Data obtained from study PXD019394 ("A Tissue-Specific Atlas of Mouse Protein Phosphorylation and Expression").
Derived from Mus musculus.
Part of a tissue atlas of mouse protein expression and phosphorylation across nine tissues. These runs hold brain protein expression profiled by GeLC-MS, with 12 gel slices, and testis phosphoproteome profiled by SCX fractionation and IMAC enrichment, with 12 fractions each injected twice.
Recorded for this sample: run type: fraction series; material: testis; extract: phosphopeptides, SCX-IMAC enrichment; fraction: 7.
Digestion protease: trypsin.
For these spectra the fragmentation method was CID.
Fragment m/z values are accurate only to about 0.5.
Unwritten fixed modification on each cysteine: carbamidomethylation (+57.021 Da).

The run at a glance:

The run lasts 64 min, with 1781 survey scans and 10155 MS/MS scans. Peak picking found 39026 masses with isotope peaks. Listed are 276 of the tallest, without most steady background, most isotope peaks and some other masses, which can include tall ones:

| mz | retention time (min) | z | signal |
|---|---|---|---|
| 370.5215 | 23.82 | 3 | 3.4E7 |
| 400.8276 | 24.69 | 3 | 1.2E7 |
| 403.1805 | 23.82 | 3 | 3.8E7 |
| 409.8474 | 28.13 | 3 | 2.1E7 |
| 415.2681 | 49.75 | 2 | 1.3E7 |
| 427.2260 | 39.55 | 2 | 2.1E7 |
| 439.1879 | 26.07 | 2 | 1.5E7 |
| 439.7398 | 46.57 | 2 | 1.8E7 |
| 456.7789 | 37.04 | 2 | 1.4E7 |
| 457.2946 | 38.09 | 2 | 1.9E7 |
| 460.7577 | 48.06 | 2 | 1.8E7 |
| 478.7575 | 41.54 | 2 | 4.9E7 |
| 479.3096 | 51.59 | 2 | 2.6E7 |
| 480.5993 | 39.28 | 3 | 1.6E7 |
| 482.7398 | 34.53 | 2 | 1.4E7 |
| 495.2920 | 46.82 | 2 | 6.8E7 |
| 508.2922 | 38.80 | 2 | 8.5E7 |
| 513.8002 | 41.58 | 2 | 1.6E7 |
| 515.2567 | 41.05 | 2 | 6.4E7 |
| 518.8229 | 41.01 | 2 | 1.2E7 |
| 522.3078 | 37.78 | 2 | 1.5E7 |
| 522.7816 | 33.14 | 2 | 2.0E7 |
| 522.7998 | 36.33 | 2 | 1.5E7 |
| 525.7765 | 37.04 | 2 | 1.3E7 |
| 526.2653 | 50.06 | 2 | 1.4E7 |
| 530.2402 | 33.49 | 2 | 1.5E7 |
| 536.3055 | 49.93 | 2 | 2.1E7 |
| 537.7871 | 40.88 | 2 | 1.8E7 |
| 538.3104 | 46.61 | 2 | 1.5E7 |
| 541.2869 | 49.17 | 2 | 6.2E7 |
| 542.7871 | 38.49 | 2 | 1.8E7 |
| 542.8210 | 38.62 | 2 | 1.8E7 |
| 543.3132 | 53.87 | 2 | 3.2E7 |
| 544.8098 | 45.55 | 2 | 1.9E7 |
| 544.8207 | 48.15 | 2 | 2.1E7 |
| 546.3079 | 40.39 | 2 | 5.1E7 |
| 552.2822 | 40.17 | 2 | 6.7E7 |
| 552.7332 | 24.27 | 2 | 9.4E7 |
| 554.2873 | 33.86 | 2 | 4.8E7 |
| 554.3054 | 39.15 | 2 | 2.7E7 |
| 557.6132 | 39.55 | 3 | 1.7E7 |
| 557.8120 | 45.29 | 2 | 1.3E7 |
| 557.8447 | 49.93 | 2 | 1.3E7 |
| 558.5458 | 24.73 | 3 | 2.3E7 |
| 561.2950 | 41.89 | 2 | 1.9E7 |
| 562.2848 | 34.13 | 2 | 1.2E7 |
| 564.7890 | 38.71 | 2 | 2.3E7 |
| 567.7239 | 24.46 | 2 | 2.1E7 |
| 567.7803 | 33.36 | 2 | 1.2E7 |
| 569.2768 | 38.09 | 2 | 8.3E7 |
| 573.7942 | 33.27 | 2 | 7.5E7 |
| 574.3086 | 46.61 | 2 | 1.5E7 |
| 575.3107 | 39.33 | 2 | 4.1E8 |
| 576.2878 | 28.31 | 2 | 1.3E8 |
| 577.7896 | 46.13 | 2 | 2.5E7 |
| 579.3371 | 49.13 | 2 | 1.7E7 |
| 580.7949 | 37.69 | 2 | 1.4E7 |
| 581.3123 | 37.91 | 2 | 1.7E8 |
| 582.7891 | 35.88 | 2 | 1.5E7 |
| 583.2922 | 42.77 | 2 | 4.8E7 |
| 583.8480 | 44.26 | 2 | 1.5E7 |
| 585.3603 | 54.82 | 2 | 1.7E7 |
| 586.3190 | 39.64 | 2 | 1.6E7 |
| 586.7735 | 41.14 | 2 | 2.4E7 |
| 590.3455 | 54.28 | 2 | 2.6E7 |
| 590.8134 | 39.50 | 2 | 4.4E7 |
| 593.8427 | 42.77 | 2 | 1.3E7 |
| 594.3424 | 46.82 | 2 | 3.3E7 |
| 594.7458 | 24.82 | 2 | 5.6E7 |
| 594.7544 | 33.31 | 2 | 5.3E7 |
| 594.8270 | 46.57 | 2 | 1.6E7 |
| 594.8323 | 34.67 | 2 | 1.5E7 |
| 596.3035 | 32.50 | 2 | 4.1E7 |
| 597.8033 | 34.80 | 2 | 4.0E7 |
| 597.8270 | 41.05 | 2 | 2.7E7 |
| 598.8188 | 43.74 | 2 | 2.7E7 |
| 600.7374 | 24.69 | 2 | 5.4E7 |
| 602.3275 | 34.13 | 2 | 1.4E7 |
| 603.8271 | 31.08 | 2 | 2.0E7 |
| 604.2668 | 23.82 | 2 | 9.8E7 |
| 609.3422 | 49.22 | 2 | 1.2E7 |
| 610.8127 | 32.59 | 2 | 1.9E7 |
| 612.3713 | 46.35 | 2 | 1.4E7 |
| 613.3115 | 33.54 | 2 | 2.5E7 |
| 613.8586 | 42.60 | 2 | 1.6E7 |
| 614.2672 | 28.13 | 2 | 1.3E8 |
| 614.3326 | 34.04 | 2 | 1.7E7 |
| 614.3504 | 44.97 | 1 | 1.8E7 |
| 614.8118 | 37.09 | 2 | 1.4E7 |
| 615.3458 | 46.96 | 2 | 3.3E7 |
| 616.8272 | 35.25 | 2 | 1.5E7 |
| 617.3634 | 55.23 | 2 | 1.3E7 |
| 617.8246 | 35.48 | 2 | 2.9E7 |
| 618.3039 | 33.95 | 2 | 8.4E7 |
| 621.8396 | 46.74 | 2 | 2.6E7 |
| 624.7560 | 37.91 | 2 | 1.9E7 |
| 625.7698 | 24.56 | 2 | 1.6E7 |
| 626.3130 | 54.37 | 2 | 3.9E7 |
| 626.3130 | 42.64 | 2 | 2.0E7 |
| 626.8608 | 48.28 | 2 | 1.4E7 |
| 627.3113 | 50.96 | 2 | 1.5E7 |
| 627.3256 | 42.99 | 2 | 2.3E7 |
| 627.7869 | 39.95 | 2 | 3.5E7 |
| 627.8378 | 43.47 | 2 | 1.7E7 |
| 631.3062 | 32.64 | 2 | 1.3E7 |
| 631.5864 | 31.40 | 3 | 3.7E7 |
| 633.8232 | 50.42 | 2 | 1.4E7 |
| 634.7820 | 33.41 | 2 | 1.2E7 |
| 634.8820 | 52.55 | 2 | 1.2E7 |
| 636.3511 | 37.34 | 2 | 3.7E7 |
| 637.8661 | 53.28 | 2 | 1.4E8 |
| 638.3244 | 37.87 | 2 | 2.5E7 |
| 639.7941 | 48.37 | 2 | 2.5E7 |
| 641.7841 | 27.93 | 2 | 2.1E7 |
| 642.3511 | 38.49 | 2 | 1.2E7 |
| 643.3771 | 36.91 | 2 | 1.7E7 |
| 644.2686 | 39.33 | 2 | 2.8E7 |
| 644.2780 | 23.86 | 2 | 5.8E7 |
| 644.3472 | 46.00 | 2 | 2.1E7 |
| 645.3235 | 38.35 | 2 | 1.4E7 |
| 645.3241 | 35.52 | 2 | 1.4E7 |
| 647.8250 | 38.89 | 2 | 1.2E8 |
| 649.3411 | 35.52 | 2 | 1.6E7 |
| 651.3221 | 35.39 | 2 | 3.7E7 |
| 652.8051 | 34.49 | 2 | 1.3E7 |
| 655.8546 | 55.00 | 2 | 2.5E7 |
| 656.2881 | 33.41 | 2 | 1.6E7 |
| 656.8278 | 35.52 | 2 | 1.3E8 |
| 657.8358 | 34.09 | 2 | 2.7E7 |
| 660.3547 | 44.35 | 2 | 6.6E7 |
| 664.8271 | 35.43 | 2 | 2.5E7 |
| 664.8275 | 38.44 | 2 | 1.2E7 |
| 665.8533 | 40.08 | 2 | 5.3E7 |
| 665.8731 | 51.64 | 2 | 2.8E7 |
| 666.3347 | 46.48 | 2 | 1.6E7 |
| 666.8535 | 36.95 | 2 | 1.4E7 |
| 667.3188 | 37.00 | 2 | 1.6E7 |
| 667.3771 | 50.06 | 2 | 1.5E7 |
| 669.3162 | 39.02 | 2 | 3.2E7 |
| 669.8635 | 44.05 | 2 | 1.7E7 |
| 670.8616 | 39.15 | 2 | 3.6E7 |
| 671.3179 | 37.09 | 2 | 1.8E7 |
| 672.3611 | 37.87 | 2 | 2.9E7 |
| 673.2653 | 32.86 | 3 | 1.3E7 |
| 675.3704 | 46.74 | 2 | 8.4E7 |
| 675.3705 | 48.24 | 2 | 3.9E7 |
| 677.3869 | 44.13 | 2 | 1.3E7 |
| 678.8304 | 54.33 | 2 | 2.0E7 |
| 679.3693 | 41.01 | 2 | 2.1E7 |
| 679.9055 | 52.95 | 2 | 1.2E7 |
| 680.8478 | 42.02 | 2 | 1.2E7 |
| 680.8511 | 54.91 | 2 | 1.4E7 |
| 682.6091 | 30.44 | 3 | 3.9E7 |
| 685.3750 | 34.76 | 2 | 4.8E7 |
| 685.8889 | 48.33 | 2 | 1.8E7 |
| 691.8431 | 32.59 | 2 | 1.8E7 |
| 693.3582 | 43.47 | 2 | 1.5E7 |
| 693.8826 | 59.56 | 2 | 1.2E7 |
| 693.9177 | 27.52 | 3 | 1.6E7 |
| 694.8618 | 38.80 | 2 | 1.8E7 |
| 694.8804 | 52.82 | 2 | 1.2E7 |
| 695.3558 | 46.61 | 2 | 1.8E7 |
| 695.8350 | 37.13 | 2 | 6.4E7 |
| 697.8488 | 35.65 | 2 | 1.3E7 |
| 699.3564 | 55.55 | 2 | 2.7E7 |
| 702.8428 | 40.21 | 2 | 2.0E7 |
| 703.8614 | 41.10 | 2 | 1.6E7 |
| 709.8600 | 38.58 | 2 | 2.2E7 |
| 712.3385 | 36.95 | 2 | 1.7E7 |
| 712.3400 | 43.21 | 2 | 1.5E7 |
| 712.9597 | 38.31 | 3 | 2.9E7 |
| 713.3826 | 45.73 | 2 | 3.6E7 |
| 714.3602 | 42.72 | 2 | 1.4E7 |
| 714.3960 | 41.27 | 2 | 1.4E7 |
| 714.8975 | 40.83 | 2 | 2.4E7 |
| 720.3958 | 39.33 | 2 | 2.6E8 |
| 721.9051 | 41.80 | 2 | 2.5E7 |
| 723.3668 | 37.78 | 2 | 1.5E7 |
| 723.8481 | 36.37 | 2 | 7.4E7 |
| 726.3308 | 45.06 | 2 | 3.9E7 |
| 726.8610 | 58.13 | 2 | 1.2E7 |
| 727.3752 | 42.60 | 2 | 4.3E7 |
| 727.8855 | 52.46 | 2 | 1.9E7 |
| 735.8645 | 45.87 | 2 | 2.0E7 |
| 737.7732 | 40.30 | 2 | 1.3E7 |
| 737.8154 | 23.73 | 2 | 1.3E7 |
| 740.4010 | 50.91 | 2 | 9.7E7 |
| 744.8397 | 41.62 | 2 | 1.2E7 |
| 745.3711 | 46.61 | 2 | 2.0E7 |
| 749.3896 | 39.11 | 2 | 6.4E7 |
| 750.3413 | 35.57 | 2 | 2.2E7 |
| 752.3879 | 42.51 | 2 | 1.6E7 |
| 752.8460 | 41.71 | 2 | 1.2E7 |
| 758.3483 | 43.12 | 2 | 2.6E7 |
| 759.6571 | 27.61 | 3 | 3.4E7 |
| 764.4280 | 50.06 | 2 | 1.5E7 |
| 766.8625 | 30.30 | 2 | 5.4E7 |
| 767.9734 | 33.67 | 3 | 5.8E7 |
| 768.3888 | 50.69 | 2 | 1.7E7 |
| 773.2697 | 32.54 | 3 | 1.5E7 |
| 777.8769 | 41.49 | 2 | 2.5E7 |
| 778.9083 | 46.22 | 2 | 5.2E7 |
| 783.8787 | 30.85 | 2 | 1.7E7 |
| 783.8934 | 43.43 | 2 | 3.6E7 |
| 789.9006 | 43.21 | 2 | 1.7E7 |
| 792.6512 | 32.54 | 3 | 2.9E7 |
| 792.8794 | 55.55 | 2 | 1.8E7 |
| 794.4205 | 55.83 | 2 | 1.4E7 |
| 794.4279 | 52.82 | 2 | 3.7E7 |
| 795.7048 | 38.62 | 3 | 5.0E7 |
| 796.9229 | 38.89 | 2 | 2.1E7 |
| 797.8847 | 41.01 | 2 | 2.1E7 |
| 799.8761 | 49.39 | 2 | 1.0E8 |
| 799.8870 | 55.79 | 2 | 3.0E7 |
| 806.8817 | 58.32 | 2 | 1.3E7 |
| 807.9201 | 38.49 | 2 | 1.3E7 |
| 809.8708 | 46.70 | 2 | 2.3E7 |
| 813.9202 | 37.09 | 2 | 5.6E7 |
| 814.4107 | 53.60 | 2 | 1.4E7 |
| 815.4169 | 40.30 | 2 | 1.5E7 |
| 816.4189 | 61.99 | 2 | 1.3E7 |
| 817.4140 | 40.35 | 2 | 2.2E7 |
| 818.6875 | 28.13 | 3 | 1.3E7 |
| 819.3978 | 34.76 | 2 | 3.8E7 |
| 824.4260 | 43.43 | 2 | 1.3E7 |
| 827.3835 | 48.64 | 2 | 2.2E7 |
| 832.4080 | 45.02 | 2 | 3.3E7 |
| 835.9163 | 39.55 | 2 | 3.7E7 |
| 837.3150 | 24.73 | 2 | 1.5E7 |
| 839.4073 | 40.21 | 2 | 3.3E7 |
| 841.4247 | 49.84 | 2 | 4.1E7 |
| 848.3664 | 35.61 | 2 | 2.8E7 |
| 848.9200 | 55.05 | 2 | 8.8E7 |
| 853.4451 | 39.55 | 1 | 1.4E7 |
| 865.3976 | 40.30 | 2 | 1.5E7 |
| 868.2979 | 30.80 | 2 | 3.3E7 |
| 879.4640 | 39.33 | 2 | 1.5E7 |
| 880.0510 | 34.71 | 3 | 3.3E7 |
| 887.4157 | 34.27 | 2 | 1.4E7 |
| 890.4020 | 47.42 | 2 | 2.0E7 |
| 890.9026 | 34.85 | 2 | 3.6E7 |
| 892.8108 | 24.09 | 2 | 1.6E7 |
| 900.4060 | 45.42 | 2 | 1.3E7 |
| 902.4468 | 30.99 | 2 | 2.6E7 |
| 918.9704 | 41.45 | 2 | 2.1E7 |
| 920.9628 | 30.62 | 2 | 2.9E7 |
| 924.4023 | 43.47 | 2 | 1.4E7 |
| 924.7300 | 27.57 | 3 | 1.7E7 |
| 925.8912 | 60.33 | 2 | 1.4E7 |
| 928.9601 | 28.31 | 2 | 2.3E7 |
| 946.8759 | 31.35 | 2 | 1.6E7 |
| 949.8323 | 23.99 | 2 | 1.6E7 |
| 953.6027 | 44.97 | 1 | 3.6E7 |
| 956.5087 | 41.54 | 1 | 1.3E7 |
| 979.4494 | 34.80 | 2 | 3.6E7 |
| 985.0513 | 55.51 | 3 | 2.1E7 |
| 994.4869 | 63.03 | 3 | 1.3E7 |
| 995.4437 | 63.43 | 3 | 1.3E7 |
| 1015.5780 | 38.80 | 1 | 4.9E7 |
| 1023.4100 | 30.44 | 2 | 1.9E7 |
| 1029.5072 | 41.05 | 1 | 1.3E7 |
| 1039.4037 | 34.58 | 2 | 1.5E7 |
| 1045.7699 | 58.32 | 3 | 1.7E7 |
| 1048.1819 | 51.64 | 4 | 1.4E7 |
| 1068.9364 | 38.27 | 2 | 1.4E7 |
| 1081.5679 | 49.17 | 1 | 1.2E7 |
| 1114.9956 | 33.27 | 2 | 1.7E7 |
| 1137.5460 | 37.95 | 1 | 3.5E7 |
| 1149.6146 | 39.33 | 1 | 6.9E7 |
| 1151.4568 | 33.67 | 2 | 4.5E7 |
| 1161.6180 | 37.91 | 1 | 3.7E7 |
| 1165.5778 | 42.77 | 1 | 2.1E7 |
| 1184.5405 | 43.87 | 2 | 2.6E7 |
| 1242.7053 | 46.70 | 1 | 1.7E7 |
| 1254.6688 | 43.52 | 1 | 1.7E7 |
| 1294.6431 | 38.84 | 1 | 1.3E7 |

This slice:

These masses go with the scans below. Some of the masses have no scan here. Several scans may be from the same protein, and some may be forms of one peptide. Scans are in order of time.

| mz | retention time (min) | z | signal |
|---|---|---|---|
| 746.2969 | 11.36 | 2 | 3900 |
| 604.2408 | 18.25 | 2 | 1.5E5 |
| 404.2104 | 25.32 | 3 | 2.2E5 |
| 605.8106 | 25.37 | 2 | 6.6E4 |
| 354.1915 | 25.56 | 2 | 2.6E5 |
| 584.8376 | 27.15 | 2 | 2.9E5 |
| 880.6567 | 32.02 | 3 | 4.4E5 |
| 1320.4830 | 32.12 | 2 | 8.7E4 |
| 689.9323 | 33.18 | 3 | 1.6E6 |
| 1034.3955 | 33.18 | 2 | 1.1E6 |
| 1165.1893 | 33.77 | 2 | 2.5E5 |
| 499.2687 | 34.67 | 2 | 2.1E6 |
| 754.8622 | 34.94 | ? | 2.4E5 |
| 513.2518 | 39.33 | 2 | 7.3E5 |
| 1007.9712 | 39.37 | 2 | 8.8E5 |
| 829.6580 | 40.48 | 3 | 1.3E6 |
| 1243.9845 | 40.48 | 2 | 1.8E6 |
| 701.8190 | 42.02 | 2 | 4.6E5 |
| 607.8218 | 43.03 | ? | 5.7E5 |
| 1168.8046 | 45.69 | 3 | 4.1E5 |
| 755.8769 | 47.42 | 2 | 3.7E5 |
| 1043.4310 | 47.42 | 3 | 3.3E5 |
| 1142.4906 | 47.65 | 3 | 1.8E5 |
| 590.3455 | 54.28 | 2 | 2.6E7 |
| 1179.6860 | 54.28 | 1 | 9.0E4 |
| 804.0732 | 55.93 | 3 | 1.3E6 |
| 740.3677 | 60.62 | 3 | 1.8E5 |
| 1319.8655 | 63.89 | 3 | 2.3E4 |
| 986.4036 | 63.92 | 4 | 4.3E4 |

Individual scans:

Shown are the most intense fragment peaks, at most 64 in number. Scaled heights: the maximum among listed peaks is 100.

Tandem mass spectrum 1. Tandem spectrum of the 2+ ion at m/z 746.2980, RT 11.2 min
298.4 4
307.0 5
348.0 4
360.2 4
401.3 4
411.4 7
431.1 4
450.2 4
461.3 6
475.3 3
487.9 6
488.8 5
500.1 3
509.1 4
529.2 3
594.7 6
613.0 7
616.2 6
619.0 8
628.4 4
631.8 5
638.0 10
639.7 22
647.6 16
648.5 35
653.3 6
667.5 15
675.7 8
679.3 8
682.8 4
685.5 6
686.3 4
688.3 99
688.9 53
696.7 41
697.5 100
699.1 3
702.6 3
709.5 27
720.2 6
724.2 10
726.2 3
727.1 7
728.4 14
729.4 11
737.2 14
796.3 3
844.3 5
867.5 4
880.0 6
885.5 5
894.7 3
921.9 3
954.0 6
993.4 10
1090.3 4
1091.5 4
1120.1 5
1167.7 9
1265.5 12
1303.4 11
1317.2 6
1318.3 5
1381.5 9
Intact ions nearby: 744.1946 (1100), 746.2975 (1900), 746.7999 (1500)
Fragment annotation: p-H3PO4++ (697.5); b6 (709.5); p-H2O++ (737.2); b9-H3PO4 (993.4); b4-H3PO4 (411.4); y6-H3PO4 (685.5); y5 (616.2); y8-H3PO4 (885.5); b9 (1091.5); b4 (509.1); b10-H3PO4 (1090.3); y3 (401.3); y4 (529.2)
Best candidate: VKNS[Phospho]AES[Phospho]SQPER - high, 90% / VKNS[Phospho]AESS[Phospho]QPER - very low, 10%

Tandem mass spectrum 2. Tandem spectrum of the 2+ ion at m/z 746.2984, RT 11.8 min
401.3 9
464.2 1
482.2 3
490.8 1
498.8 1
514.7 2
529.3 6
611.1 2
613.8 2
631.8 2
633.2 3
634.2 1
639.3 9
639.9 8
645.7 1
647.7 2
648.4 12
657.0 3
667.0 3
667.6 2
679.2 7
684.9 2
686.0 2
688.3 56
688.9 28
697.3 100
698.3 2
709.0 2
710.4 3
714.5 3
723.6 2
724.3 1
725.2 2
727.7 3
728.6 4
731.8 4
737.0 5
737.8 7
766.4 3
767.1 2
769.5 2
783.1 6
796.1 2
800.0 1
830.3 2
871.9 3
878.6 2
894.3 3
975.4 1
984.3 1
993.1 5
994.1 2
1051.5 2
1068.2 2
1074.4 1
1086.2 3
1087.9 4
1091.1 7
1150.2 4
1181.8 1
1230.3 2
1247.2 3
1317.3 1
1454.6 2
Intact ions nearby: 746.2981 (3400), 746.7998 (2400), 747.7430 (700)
The same precursor as scan 1. A modification may sit on another residue here, which would move the fragments between the two sites. Recurring here: that scan's b6, b9, y3 and y4.
Fragment annotation: p-H3PO4++ (697.3); y3 (401.3); y5-NH3 (679.2); b9 (1091.1); y6 (783.1); y4 (529.3); b9-H3PO4 (993.1); y9 (1150.2); b5-H3PO4 (482.2); y7-H2O (894.3); b6 (709.0); b9-H3PO4 isotope (994.1); b7 (796.1)
Best candidate: VKNS[Phospho]AESS[Phospho]QPER - high, 90%

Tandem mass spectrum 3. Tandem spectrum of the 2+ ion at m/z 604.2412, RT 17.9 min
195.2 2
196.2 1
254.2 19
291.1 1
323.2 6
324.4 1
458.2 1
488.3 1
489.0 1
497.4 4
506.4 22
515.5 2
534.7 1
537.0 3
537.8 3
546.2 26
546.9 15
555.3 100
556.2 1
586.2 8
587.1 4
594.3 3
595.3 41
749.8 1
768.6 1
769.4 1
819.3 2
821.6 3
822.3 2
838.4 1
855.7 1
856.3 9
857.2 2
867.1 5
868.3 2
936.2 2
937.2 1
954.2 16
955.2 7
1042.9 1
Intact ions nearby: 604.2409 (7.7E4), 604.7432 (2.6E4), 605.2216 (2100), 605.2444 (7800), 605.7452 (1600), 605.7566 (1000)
Fragment annotation: nothing assigned
Best candidate: no confident match

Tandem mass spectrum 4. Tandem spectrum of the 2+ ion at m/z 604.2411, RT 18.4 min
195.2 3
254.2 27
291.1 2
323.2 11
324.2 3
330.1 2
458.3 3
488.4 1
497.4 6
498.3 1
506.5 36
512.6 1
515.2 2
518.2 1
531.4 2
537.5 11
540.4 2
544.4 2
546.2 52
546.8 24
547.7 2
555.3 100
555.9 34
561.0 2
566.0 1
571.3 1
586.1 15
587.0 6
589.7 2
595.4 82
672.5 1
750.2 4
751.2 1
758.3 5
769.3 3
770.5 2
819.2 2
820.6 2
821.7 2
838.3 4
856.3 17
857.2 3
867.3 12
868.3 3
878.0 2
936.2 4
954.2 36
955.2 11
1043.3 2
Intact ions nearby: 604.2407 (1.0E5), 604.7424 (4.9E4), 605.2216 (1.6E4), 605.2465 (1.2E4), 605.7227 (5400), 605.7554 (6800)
Fragment annotation: p-H3PO4++ (555.3); p-H2O++ (595.4); y8 (954.2); b2 (254.2); y8-H3PO4 (856.3); y7 (867.3); b3-H2O (323.2); y8 isotope (955.2); b6 (750.2); y8-H2O (936.2); y8-H3PO4 isotope (857.2); y7 isotope (868.3); y7-H3PO4 (769.3); y4 (458.3); b9-H2O (1043.3); b7-H3PO4 (819.2); b6 isotope (751.2)
Best candidate: RPSS[Phospho]LES[Phospho]GSK - high, 85% / RPS[Phospho]SLES[Phospho]GSK - very low, 5% / RPSS[Phospho]LESGS[Phospho]K - very low, 5%

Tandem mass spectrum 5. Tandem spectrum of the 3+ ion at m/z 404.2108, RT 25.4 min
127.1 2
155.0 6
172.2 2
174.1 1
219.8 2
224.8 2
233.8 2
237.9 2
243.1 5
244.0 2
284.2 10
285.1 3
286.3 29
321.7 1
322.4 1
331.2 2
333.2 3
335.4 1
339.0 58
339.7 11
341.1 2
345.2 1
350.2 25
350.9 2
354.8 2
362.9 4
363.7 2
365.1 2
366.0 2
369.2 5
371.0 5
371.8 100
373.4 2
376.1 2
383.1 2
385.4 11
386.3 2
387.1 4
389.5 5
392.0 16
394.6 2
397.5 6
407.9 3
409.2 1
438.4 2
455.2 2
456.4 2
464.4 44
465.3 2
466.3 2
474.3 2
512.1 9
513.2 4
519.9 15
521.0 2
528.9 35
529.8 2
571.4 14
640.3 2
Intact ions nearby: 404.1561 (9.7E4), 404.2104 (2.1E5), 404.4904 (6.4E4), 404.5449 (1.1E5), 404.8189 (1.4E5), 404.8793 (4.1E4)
Fragment annotation: y10++ (464.4); y11++ (528.9); y6++ or y2-NH3 (286.3); y8++ (350.2); y11-H2O++ (519.9); y6 (571.4); y12+++ (385.4); b3 (284.2); b5 (512.1); b2 (155.0); y9++ (407.9)
Best candidate: GPELDGAPGGGKR - very high, 99%

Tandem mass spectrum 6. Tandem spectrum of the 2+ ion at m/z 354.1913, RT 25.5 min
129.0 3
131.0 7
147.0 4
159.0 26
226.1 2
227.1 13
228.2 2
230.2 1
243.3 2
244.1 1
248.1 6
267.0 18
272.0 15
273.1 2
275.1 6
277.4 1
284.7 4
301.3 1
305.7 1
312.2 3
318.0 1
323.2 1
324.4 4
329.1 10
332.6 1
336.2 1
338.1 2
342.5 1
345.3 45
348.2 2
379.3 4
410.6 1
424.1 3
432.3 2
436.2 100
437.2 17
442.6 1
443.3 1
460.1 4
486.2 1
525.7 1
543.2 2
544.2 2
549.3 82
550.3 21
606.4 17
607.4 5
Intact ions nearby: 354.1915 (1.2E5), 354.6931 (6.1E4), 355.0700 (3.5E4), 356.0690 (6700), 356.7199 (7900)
Fragment annotation: y4 (436.2); y5 (549.3); p-H2O++ (345.3); b2 (159.0); y5 isotope (550.3); y4 isotope (437.2); b3 (272.0); a2 (131.0); y2 (248.1); y5++ (275.1); y1 (147.0); b5 (460.1); y1-H2O (129.0); b6-NH3 (544.2)
Best candidate: GTIMGTK - moderate, 75% / GTIGMTK - very low, 10%

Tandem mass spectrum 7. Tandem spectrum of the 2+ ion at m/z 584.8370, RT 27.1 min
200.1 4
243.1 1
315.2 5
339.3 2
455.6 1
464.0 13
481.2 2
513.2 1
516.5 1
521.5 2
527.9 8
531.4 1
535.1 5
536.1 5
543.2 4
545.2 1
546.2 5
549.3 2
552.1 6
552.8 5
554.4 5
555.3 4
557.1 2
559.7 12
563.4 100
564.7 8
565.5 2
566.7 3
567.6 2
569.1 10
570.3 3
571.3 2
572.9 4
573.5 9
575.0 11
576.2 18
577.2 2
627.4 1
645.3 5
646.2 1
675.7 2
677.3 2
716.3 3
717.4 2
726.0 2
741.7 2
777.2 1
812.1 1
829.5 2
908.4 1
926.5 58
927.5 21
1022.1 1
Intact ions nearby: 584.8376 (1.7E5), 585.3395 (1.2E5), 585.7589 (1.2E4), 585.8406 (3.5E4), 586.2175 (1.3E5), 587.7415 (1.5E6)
Fragment annotation: y9 (926.5); y9 isotope (927.5); y9++ (464.0); y10++ (527.9); y6 (645.3); y3 (315.2); y2-H2O (200.1); y7 (716.3); y8 (829.5); y6 isotope (646.2)
Best candidate: [Carbamyl]-AKPLATTQPAK - high, 85%

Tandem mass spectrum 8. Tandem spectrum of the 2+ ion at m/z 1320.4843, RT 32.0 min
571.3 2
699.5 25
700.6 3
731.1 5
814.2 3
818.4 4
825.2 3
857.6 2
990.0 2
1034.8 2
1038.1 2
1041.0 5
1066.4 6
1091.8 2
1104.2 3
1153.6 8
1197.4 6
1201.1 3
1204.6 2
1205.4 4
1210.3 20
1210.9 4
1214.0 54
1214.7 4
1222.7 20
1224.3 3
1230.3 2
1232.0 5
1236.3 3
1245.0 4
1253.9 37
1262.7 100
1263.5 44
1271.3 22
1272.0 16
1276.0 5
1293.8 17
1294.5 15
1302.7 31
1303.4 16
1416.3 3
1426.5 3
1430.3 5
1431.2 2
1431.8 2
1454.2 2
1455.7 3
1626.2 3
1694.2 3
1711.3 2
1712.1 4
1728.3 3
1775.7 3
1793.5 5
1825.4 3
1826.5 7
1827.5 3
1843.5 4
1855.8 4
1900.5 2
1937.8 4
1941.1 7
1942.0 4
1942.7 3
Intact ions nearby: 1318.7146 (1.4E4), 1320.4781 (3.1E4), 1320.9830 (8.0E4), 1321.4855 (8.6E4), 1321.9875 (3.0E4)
Fragment annotation: y8 (699.5); p-H3PO4++ (1271.3); y13 (1210.3); y12 (1153.6); b18 (1826.5); y22++ (1066.4); b14 (1430.3); b19-H3PO4 (1843.5); b18-H3PO4 (1728.3); b18 isotope (1827.5); y19-H2O (1942.7); y18-H2O (1775.7); y8 isotope (700.6); b20-H3PO4 (1900.5); b14 isotope (1431.2); y6 (571.3)
Best candidate: CSSSSGGGS[Phospho]S[Phospho]GDEDGPELDGAPGGGKR - very low, 25% / CSSS[Phospho]SGGGS[Phospho]SGDEDGPELDGAPGGGKR - very low, 10% / CSSSS[Phospho]GGGS[Phospho]SGDEDGPELDGAPGGGKR - very low, 10% / CSSS[Phospho]SGGGSS[Phospho]GDEDGPELDGAPGGGKR - very low, 5%

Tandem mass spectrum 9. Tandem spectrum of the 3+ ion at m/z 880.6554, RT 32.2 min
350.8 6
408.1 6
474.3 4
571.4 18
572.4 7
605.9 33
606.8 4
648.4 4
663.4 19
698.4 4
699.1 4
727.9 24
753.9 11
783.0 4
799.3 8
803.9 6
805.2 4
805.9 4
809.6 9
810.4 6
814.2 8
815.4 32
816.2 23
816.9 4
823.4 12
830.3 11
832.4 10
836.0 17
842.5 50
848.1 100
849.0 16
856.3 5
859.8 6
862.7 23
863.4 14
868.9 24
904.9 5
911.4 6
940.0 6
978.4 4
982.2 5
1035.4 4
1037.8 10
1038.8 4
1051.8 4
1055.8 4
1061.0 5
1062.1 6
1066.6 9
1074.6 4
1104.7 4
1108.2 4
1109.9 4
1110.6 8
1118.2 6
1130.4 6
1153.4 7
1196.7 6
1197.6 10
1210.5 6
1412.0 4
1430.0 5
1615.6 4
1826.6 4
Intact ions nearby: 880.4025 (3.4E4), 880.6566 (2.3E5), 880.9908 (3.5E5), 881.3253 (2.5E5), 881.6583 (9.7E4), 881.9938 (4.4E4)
Fragment annotation: p-H3PO4+++ (848.1); y13++ (605.9); y15++ (727.9); y14++ (663.4); y6 (571.4); y21++ (1037.8); y22++ (1066.6); y9 (814.2); y6 isotope (572.4); y25++ (1196.7); y13 (1210.5); b14 (1430.0); y23-H3PO4++ (1061.0); y8 (699.1); y23++ (1109.9); b22-H2O++ (1074.6); y5 (474.3)
Best candidate: CSSSSGGGS[Phospho]S[Phospho]GDEDGPELDGAPGGGKR - moderate, 65% / CSSSS[Phospho]GGGSS[Phospho]GDEDGPELDGAPGGGKR - very low, 15% / CSSSS[Phospho]GGGS[Phospho]SGDEDGPELDGAPGGGKR - very low, 10%

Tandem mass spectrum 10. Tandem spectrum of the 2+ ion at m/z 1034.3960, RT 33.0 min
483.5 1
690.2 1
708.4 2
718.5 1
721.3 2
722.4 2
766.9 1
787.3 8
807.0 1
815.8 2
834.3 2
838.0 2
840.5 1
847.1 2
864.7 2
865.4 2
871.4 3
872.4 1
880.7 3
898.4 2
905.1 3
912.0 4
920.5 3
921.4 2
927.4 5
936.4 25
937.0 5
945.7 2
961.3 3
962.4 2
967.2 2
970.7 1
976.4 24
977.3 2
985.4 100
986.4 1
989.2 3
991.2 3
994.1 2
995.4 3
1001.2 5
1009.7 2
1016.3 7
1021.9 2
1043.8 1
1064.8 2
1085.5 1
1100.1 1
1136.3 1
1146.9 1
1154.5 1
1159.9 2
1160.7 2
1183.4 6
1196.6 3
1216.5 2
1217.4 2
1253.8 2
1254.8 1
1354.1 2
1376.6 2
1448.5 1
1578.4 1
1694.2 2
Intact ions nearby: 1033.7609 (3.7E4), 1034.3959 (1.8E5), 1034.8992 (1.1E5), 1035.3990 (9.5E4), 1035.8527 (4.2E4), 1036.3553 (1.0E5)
Fragment annotation: p-H3PO4++ (985.4); y7 (787.3); b10-H3PO4 (1183.4); y15-H2O++ (920.5); y10-H2O (1216.5); b8-H3PO4 (865.4)
Best candidate: IPEPDS[Phospho]DEHT[Phospho]PAEDEVK - very high, 99%

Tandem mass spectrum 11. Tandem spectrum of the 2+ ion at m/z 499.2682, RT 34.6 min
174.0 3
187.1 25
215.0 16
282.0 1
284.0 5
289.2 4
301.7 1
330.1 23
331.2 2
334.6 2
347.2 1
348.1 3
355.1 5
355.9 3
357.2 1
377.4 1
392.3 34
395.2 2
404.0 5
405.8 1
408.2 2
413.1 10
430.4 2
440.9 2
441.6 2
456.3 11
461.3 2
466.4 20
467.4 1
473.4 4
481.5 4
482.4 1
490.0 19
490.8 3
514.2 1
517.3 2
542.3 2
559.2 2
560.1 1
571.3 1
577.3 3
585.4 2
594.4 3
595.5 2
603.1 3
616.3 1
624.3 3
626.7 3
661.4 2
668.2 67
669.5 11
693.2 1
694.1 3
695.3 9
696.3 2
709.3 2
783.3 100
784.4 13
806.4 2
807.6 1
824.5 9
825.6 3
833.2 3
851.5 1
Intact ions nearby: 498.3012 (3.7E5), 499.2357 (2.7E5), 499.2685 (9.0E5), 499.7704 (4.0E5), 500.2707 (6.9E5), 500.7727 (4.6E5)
Fragment annotation: y7 (783.3); y6 (668.2); y7++ (392.3); a2 (187.1); b3 (330.1); p-H2O++ (490.0); b2 (215.0); y7 isotope (784.4); y4 (456.3); b8-NH3 (806.4)
Best candidate: TLDPDPAIR - moderate, 65%

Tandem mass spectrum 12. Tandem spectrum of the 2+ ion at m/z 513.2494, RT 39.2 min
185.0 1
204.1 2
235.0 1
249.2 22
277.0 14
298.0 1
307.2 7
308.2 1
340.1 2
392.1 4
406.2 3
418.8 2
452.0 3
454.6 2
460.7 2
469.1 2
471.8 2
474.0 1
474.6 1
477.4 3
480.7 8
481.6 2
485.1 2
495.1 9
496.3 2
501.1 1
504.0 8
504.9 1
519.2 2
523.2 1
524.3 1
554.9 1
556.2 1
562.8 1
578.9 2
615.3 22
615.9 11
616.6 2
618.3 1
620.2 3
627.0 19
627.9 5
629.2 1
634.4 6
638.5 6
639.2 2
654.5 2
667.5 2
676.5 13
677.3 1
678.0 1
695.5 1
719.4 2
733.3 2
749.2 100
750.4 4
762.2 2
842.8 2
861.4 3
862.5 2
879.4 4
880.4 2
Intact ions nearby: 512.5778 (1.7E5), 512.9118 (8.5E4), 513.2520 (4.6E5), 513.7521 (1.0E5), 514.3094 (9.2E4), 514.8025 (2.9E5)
Fragment annotation: y6 (749.2); a2 (249.2); b2 (277.0); p-H2O++ (504.0); y5 (634.4); b3 (392.1); b7 (879.4); y6 isotope (750.4); y3 (406.2); b7-H2O (861.4); b5 (620.2); b7 isotope (880.4); b7-H2O isotope (862.5)
Best candidate: YLDDLCVK - very high, 99%

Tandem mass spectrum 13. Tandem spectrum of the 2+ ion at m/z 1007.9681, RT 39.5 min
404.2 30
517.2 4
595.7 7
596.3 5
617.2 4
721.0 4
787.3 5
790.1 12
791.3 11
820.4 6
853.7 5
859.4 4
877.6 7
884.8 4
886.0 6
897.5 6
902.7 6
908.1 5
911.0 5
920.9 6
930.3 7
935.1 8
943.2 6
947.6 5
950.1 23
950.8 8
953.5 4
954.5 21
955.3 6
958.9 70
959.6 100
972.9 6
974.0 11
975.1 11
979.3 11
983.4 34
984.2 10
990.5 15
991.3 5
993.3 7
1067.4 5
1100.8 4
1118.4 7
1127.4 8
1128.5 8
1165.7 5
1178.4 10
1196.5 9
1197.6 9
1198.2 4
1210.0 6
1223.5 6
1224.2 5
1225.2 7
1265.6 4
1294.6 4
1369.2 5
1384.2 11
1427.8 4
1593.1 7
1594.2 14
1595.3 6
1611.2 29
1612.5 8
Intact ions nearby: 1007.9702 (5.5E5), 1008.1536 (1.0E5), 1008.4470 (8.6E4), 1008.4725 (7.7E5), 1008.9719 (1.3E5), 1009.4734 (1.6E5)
Fragment annotation: y16++ (958.9); y3 (404.2); y7 (954.5); b7 (790.1); b12 (1384.2); a11 (1196.5); b9-H2O (930.3); y7 isotope (955.3); y8 (1067.4)
Best candidate: VTNICSDGTLYCQVPCK - moderate, 70%

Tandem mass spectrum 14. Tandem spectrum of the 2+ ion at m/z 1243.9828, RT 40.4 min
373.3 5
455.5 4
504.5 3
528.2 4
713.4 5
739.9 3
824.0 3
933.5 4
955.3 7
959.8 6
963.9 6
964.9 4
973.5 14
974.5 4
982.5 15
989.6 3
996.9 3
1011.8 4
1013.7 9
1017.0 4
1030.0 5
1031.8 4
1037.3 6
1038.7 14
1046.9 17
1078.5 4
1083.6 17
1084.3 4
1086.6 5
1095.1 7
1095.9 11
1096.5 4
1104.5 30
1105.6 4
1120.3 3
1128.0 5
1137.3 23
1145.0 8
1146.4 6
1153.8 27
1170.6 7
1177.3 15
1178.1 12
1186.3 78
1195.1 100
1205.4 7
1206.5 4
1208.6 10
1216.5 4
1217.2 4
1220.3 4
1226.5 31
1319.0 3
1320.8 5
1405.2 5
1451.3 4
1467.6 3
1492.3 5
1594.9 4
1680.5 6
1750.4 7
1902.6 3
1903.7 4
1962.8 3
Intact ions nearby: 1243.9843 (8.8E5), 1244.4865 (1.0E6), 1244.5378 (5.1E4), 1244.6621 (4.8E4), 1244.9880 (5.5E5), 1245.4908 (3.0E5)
Fragment annotation: p-H3PO4++ (1195.1); b19-H3PO4++ (1104.5); b19++ or b10-NH3 (1153.8); b18-H3PO4++ (1046.9); b9 (1083.6); b17-H3PO4++ (982.5); b18++ (1095.9); b8 (955.3); b10 (1170.6); b14 (1680.5); b6 (713.4); b16 (1962.8); b13-H3PO4 (1467.6); y15 (1902.6)
Best candidate: KQSQIQNQQSS[Phospho]DLDS[Phospho]DVEDY - high, 85% / KQSQIQNQQS[Phospho]SDLDS[Phospho]DVEDY - very low, 10%

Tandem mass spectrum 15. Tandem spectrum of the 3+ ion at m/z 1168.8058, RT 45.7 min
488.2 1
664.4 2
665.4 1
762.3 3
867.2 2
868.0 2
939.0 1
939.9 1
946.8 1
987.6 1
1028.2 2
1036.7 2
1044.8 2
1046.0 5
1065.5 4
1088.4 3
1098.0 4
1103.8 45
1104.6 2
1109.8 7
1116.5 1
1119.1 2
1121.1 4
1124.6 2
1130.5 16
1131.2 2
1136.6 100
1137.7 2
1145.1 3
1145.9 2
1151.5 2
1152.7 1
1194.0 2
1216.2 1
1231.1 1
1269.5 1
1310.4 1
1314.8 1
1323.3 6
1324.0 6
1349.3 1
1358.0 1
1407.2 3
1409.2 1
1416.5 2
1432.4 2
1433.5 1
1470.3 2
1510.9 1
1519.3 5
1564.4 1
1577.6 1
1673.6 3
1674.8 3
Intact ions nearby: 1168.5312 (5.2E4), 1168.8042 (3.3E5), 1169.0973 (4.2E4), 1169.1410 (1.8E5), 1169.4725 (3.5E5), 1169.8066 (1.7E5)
Fragment annotation: p-H3PO4+++ (1136.6); y24++ (1323.3); y27++ (1519.3); y20++ (1145.1); b7-H3PO4 (762.3); y14 (1673.6); y14 isotope (1674.8); b13 (1416.5); y11 (1432.4); y11 isotope (1433.5)
Best candidate: S[Phospho]GSRPQS[Phospho]PSGDAESRGDAAVYCYQAEAGEWR - low, 45% / SGS[Phospho]RPQS[Phospho]PSGDAESRGDAAVYCYQAEAGEWR - very low, 30%

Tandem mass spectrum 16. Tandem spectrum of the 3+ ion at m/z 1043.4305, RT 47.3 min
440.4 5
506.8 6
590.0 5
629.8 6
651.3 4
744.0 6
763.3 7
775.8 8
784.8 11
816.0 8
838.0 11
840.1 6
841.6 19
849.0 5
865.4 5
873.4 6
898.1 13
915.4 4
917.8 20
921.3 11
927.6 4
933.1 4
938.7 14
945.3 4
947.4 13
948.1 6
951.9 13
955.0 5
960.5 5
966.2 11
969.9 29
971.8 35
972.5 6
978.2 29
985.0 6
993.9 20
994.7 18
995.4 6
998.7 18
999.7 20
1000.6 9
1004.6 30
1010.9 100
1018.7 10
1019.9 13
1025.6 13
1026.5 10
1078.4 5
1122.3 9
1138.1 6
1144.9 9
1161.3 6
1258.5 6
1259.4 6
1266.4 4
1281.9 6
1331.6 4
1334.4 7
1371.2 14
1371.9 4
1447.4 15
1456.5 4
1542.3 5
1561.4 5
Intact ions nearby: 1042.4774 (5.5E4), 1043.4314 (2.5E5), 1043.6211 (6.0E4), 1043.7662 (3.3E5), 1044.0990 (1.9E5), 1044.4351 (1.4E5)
Fragment annotation: p-H3PO4+++ (1010.9); y24+++ (971.8); y17-H3PO4++ (969.9); b14++ (841.6); b9-H3PO4 (994.7); b16++ (947.4); b15++ (898.1); b13++ (784.8); y16-H3PO4++ (921.3); y17++ (1018.7); y9 (1122.3); b19++ (1144.9); b13-H2O++ (775.8); y11 (1334.4); b11-H3PO4 (1258.5); b11-H3PO4++ (629.8); b11-H3PO4 isotope (1259.4); y7 (840.1); b17-H3PO4++ (955.0); b18-H2O++ (1078.4); y24++ (1456.5); b21++ (1266.4)
Best candidate: SEPDRGRLT[Phospho]PS[Phospho]PDIIVLS[Phospho]DNEASS[Phospho]PR - low, 55% / SEPDRGRLT[Phospho]PS[Phospho]PDIIVLS[Phospho]DNEAS[Phospho]SPR - very low, 10% / S[Phospho]EPDRGRLTPS[Phospho]PDIIVLS[Phospho]DNEASS[Phospho]PR - very low, 10% / SEPDRGRLT[Phospho]PS[Phospho]PDIIVLSDNEAS[Phospho]S[Phospho]PR - very low, 5%

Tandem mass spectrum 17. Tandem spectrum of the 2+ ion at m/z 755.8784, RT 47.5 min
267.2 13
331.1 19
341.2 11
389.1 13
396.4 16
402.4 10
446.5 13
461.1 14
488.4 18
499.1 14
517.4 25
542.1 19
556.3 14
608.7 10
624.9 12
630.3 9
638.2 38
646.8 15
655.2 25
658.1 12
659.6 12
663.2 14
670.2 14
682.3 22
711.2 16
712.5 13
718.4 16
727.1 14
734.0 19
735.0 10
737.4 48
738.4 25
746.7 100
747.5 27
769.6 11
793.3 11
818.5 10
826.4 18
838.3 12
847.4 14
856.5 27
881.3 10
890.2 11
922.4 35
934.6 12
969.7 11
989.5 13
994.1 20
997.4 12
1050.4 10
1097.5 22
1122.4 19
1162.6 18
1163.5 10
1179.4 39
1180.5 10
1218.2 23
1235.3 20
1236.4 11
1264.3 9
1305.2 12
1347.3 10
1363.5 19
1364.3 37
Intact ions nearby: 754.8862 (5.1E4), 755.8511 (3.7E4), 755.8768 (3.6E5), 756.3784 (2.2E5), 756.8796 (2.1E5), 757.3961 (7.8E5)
Fragment annotation: p-H2O++ (746.7); y9 (1179.4); b11 (1364.3); y7 (922.4); b8 (994.1); b10 (1235.3); b9 (1122.4); y10++ (646.8); b4 (461.1); y4-H2O (499.1); y11++ (712.5); y3 (389.1); y6 (793.3); b10 isotope (1236.4); y8 (1050.4); y9 isotope (1180.5); b7 (881.3); y5 (630.3)
Best candidate: SMIEQEYLQIEK - very high, 99%

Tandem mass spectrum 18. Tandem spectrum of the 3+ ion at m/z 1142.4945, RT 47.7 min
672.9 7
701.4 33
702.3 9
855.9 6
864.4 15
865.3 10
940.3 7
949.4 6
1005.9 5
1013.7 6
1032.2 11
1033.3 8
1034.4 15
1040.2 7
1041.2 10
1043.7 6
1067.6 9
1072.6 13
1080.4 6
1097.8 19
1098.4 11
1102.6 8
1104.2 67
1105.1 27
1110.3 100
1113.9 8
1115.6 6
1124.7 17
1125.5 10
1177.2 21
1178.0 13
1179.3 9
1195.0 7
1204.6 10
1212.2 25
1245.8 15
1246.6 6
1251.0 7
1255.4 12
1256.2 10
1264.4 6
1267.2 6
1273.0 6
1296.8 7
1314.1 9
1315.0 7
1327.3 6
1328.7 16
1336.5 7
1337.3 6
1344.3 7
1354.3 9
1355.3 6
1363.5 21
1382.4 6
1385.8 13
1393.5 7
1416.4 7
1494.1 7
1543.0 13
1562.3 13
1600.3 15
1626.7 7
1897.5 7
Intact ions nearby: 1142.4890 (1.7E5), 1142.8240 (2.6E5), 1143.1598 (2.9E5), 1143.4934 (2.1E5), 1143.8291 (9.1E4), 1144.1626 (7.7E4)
Fragment annotation: y19-H2O++ or y29+++ (1104.2); y6 (701.4); b24++ (1363.5); b21-H3PO4++ (1124.7); y23++ (1328.7); y7 (864.4); y27++ (1543.0); y22++ (1255.4); y7 isotope (865.3); b24-H3PO4++ (1314.1); b24-H2O++ (1354.3); y6 isotope (702.3); b12-H2O (1296.8); y11++ (672.9); y9 (1080.4); b17++ (949.4); b18++ (1005.9)
Best candidate: NLNNSNLFSPVNHDSEDLAS[Phospho]PSEYPENGER - high, 85%

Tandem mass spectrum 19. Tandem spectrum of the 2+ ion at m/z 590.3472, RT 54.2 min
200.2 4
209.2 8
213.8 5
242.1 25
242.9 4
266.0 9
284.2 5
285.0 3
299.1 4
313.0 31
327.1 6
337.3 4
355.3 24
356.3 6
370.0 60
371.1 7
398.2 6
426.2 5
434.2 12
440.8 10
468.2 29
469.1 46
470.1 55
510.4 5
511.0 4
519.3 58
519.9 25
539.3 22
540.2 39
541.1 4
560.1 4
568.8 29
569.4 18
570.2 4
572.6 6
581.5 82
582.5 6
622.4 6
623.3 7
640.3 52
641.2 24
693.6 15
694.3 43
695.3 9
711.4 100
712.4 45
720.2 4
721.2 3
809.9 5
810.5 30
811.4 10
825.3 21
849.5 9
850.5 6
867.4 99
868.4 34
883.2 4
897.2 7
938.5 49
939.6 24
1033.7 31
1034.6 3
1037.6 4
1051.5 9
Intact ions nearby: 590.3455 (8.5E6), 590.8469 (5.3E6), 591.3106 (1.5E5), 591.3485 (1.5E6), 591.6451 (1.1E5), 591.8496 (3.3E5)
Fragment annotation: y8++ (470.1); y8 (938.5); b9 (1033.7); y4 or b4-NH3 (468.2); b2 (242.1); y8 isotope (939.6); y9 (1051.5); y2-H2O (266.0); y2 (284.2)
Best candidate: KLDKNLPSHK - very high, 98%

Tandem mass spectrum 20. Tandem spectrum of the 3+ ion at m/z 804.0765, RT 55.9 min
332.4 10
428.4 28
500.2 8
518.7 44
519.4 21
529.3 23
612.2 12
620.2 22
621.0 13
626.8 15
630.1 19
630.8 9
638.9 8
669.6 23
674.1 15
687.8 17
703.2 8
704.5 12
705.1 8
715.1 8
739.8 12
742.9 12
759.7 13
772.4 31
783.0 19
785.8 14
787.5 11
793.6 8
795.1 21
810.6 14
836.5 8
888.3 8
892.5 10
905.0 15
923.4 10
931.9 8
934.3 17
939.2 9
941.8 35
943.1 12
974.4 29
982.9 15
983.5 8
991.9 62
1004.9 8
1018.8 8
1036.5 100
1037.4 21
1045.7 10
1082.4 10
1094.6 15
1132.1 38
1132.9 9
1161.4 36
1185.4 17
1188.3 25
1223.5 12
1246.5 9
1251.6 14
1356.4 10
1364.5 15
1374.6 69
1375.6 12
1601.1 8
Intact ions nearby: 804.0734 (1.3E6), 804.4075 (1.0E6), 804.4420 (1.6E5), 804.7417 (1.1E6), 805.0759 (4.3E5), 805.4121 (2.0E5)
Fragment annotation: y10 (1036.5); b11 (1374.6); y10++ (518.7); b16++ (941.8); b8 (974.4); y4 (428.4); b10 (1188.3); y12++ (669.6); y5 (529.3); y10 isotope (1037.4); b11++ or b12-H3PO4++ (687.8); y8 (810.6); b11 isotope (1375.6); b17-H3PO4++ (943.1); y11++ (612.2); b16-H3PO4++ (892.5); y8-NH3 (793.6); b11-H3PO4++ (638.9)
Best candidate: RSSIS[Phospho]TVYVDWPEPALTPAIK - very low, 35% / RSS[Phospho]ISTVYVDWPEPALTPAIK - very low, 25% / RS[Phospho]SISTVYVDWPEPALTPAIK - very low, 20% / RSSIST[Phospho]VYVDWPEPALTPAIK - very low, 15%

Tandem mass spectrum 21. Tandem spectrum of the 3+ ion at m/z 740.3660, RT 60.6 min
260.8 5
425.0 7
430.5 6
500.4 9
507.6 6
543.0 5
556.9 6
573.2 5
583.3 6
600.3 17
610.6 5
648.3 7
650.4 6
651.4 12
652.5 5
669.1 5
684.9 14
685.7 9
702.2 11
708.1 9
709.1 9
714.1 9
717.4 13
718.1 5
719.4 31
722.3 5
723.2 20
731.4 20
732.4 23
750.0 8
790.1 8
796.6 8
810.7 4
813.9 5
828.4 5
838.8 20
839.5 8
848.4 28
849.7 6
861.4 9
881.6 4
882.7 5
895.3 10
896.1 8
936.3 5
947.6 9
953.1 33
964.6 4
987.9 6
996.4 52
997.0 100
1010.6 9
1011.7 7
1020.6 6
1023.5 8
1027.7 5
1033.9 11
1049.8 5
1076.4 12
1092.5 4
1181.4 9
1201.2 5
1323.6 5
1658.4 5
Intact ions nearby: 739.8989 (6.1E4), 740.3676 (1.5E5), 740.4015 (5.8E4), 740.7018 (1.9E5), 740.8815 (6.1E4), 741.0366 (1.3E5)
Fragment annotation: y17++ (996.4); y16++ (953.1); y7 (848.4); y14++ (838.8); b6 (600.3); y12++ (717.4); y15++ (895.3); y17-H3PO4++ (947.6); p-H3PO4+++ (708.1); y14-H3PO4++ (790.1); b6-NH3 (583.3); y13++ (810.7); b9-H2O (964.6)
Best candidate: NLSDIGWPVFEIPS[Phospho]PRPSK - moderate, 75% / NLSDIGWPVFEIPSPRPS[Phospho]K - very low, 25%

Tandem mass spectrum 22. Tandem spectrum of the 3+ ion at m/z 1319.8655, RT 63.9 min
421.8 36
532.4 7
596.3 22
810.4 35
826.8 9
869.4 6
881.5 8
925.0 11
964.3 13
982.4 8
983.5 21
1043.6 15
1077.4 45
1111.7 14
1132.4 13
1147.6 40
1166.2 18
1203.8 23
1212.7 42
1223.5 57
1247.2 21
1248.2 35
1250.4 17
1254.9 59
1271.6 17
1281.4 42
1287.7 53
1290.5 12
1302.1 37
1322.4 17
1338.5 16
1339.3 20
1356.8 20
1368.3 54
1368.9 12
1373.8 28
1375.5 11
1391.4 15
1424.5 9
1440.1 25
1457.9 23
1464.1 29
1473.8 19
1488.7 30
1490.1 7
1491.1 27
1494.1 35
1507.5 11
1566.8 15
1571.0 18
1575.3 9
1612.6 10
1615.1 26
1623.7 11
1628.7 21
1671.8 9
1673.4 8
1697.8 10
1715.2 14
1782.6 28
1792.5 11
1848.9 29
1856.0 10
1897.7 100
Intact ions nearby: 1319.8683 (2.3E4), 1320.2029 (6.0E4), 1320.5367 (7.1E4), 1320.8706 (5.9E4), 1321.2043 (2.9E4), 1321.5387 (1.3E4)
Fragment annotation: b32-H2O++ or b32-NH3++ (1897.7); y11 (1223.5); b22++ (1368.3); p-H3PO4+++ (1287.7); b19-H3PO4++ (1147.6); y7 (810.4); b24++ (1488.7); y25-H3PO4++ (1464.1); b30-H2O++ (1782.6); y5 (596.3); y26++ (1571.0); y12 (1338.5); b9-H2O (1043.6); y14 (1566.8); y21++ (1290.5); b13 (1507.5); b23-H3PO4++ (1375.5); b31++ (1856.0); b23++ (1424.5); y9 (982.4); y8 (881.5); b25-H3PO4++ (1490.1)
Best candidate: KGELM[Oxidation]ENDQDAMEYS[Phospho]S[Phospho]EEEEVDLQTALTGYQTK - low, 55% / KGELM[Oxidation]ENDQDAMEY[Phospho]S[Phospho]SEEEEVDLQTALTGYQTK - very low, 15% / KGELM[Oxidation]ENDQDAMEY[Phospho]SS[Phospho]EEEEVDLQTALTGYQTK - very low, 15%

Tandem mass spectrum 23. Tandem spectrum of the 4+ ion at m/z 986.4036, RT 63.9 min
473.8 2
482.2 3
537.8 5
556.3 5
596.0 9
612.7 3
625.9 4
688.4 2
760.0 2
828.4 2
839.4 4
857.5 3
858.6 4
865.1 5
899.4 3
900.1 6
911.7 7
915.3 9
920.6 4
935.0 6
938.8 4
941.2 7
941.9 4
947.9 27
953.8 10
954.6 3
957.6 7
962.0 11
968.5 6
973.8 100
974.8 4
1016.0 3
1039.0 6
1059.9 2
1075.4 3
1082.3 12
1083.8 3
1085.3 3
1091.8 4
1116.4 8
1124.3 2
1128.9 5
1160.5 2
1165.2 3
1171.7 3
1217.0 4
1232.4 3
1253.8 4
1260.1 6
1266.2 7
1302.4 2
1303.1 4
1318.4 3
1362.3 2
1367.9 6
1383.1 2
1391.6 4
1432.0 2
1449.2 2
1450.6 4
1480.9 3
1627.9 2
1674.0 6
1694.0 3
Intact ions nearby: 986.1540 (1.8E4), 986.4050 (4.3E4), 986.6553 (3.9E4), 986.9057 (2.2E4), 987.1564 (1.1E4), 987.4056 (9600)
Fragment annotation: nothing assigned
Best candidate: not identified

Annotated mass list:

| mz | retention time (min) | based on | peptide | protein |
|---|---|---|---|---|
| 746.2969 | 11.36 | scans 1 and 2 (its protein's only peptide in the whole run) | VKNS[Phospho]AESS[Phospho]QPER | Nol8 (rests on one peptide) |
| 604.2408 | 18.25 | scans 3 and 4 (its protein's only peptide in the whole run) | RPSS[Phospho]LES[Phospho]GSK (site uncertain) | Rbmyf9 (or a close relative) (rests on one peptide) |
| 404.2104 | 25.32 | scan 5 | GPELDGAPGGGKR | Rcc2 |
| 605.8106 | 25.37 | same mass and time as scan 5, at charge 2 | GPELDGAPGGGKR | Rcc2 |
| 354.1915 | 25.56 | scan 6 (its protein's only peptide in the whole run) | GTIMGTK (uncertain) | Kif26a, if the peptide is right (rests on one peptide) |
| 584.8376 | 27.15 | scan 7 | [Carbamyl]-AKPLATTQPAK | Map4 |
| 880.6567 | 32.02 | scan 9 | CSSSSGGGS[Phospho]S[Phospho]GDEDGPELDGAPGGGKR (site uncertain) | Rcc2 |
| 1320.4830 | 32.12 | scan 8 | CSSSSGGGS[Phospho]S[Phospho]GDEDGPELDGAPGGGKR (only a guess) | Rcc2, if the peptide is right |
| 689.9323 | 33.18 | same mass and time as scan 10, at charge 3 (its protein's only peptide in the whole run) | IPEPDS[Phospho]DEHT[Phospho]PAEDEVK | Nkapl (rests on one peptide) |
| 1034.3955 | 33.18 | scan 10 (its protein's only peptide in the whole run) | IPEPDS[Phospho]DEHT[Phospho]PAEDEVK | Nkapl (rests on one peptide) |
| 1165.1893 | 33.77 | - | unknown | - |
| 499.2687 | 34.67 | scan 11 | TLDPDPAIR (uncertain) | Cse1l, if the peptide is right |
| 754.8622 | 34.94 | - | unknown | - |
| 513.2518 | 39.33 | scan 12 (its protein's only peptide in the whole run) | YLDDLCVK | Hormad1 (rests on one peptide) |
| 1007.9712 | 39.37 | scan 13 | VTNICSDGTLYCQVPCK (uncertain) | Tdrd7, if the peptide is right |
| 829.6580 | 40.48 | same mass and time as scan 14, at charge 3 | KQSQIQNQQSS[Phospho]DLDS[Phospho]DVEDY (site uncertain) | Lig1 |
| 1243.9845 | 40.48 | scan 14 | KQSQIQNQQSS[Phospho]DLDS[Phospho]DVEDY (site uncertain) | Lig1 |
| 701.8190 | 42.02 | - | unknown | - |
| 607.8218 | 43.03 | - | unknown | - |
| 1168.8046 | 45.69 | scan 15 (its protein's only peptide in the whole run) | S[Phospho]GSRPQS[Phospho]PSGDAESRGDAAVYCYQAEAGEWR (only a guess) | Kbtbd11, if the peptide is right (rests on one peptide) |
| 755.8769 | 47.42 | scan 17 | SMIEQEYLQIEK | Tdrd7 |
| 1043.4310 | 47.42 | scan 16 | SEPDRGRLT[Phospho]PS[Phospho]PDIIVLS[Phospho]DNEASS[Phospho]PR (site uncertain) | Gatad2b |
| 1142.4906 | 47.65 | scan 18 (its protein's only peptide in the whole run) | NLNNSNLFSPVNHDSEDLAS[Phospho]PSEYPENGER | Nup98 (rests on one peptide) |
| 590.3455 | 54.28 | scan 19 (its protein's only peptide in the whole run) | KLDKNLPSHK | Hunk (rests on one peptide) |
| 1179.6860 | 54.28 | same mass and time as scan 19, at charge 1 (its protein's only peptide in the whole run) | KLDKNLPSHK | Hunk (rests on one peptide) |
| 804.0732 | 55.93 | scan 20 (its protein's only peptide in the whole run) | RSSIS[Phospho]TVYVDWPEPALTPAIK (site uncertain) | Cldn23 (rests on one peptide) |
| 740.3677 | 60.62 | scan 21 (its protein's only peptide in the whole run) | NLSDIGWPVFEIPS[Phospho]PRPSK (site uncertain) | Map3k4 (rests on one peptide) |
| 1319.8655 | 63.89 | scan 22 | KGELM[Oxidation]ENDQDAMEYS[Phospho]S[Phospho]EEEEVDLQTALTGYQTK (site uncertain) | Ddx46 |
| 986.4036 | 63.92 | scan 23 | unknown | - |

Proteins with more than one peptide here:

- Scans 5 and 9: 2 peptides of Protein RCC2 (Rcc2, Q8BK67). These scans cover residues 40-66 of its 520 residues. Scan 8 may belong here too.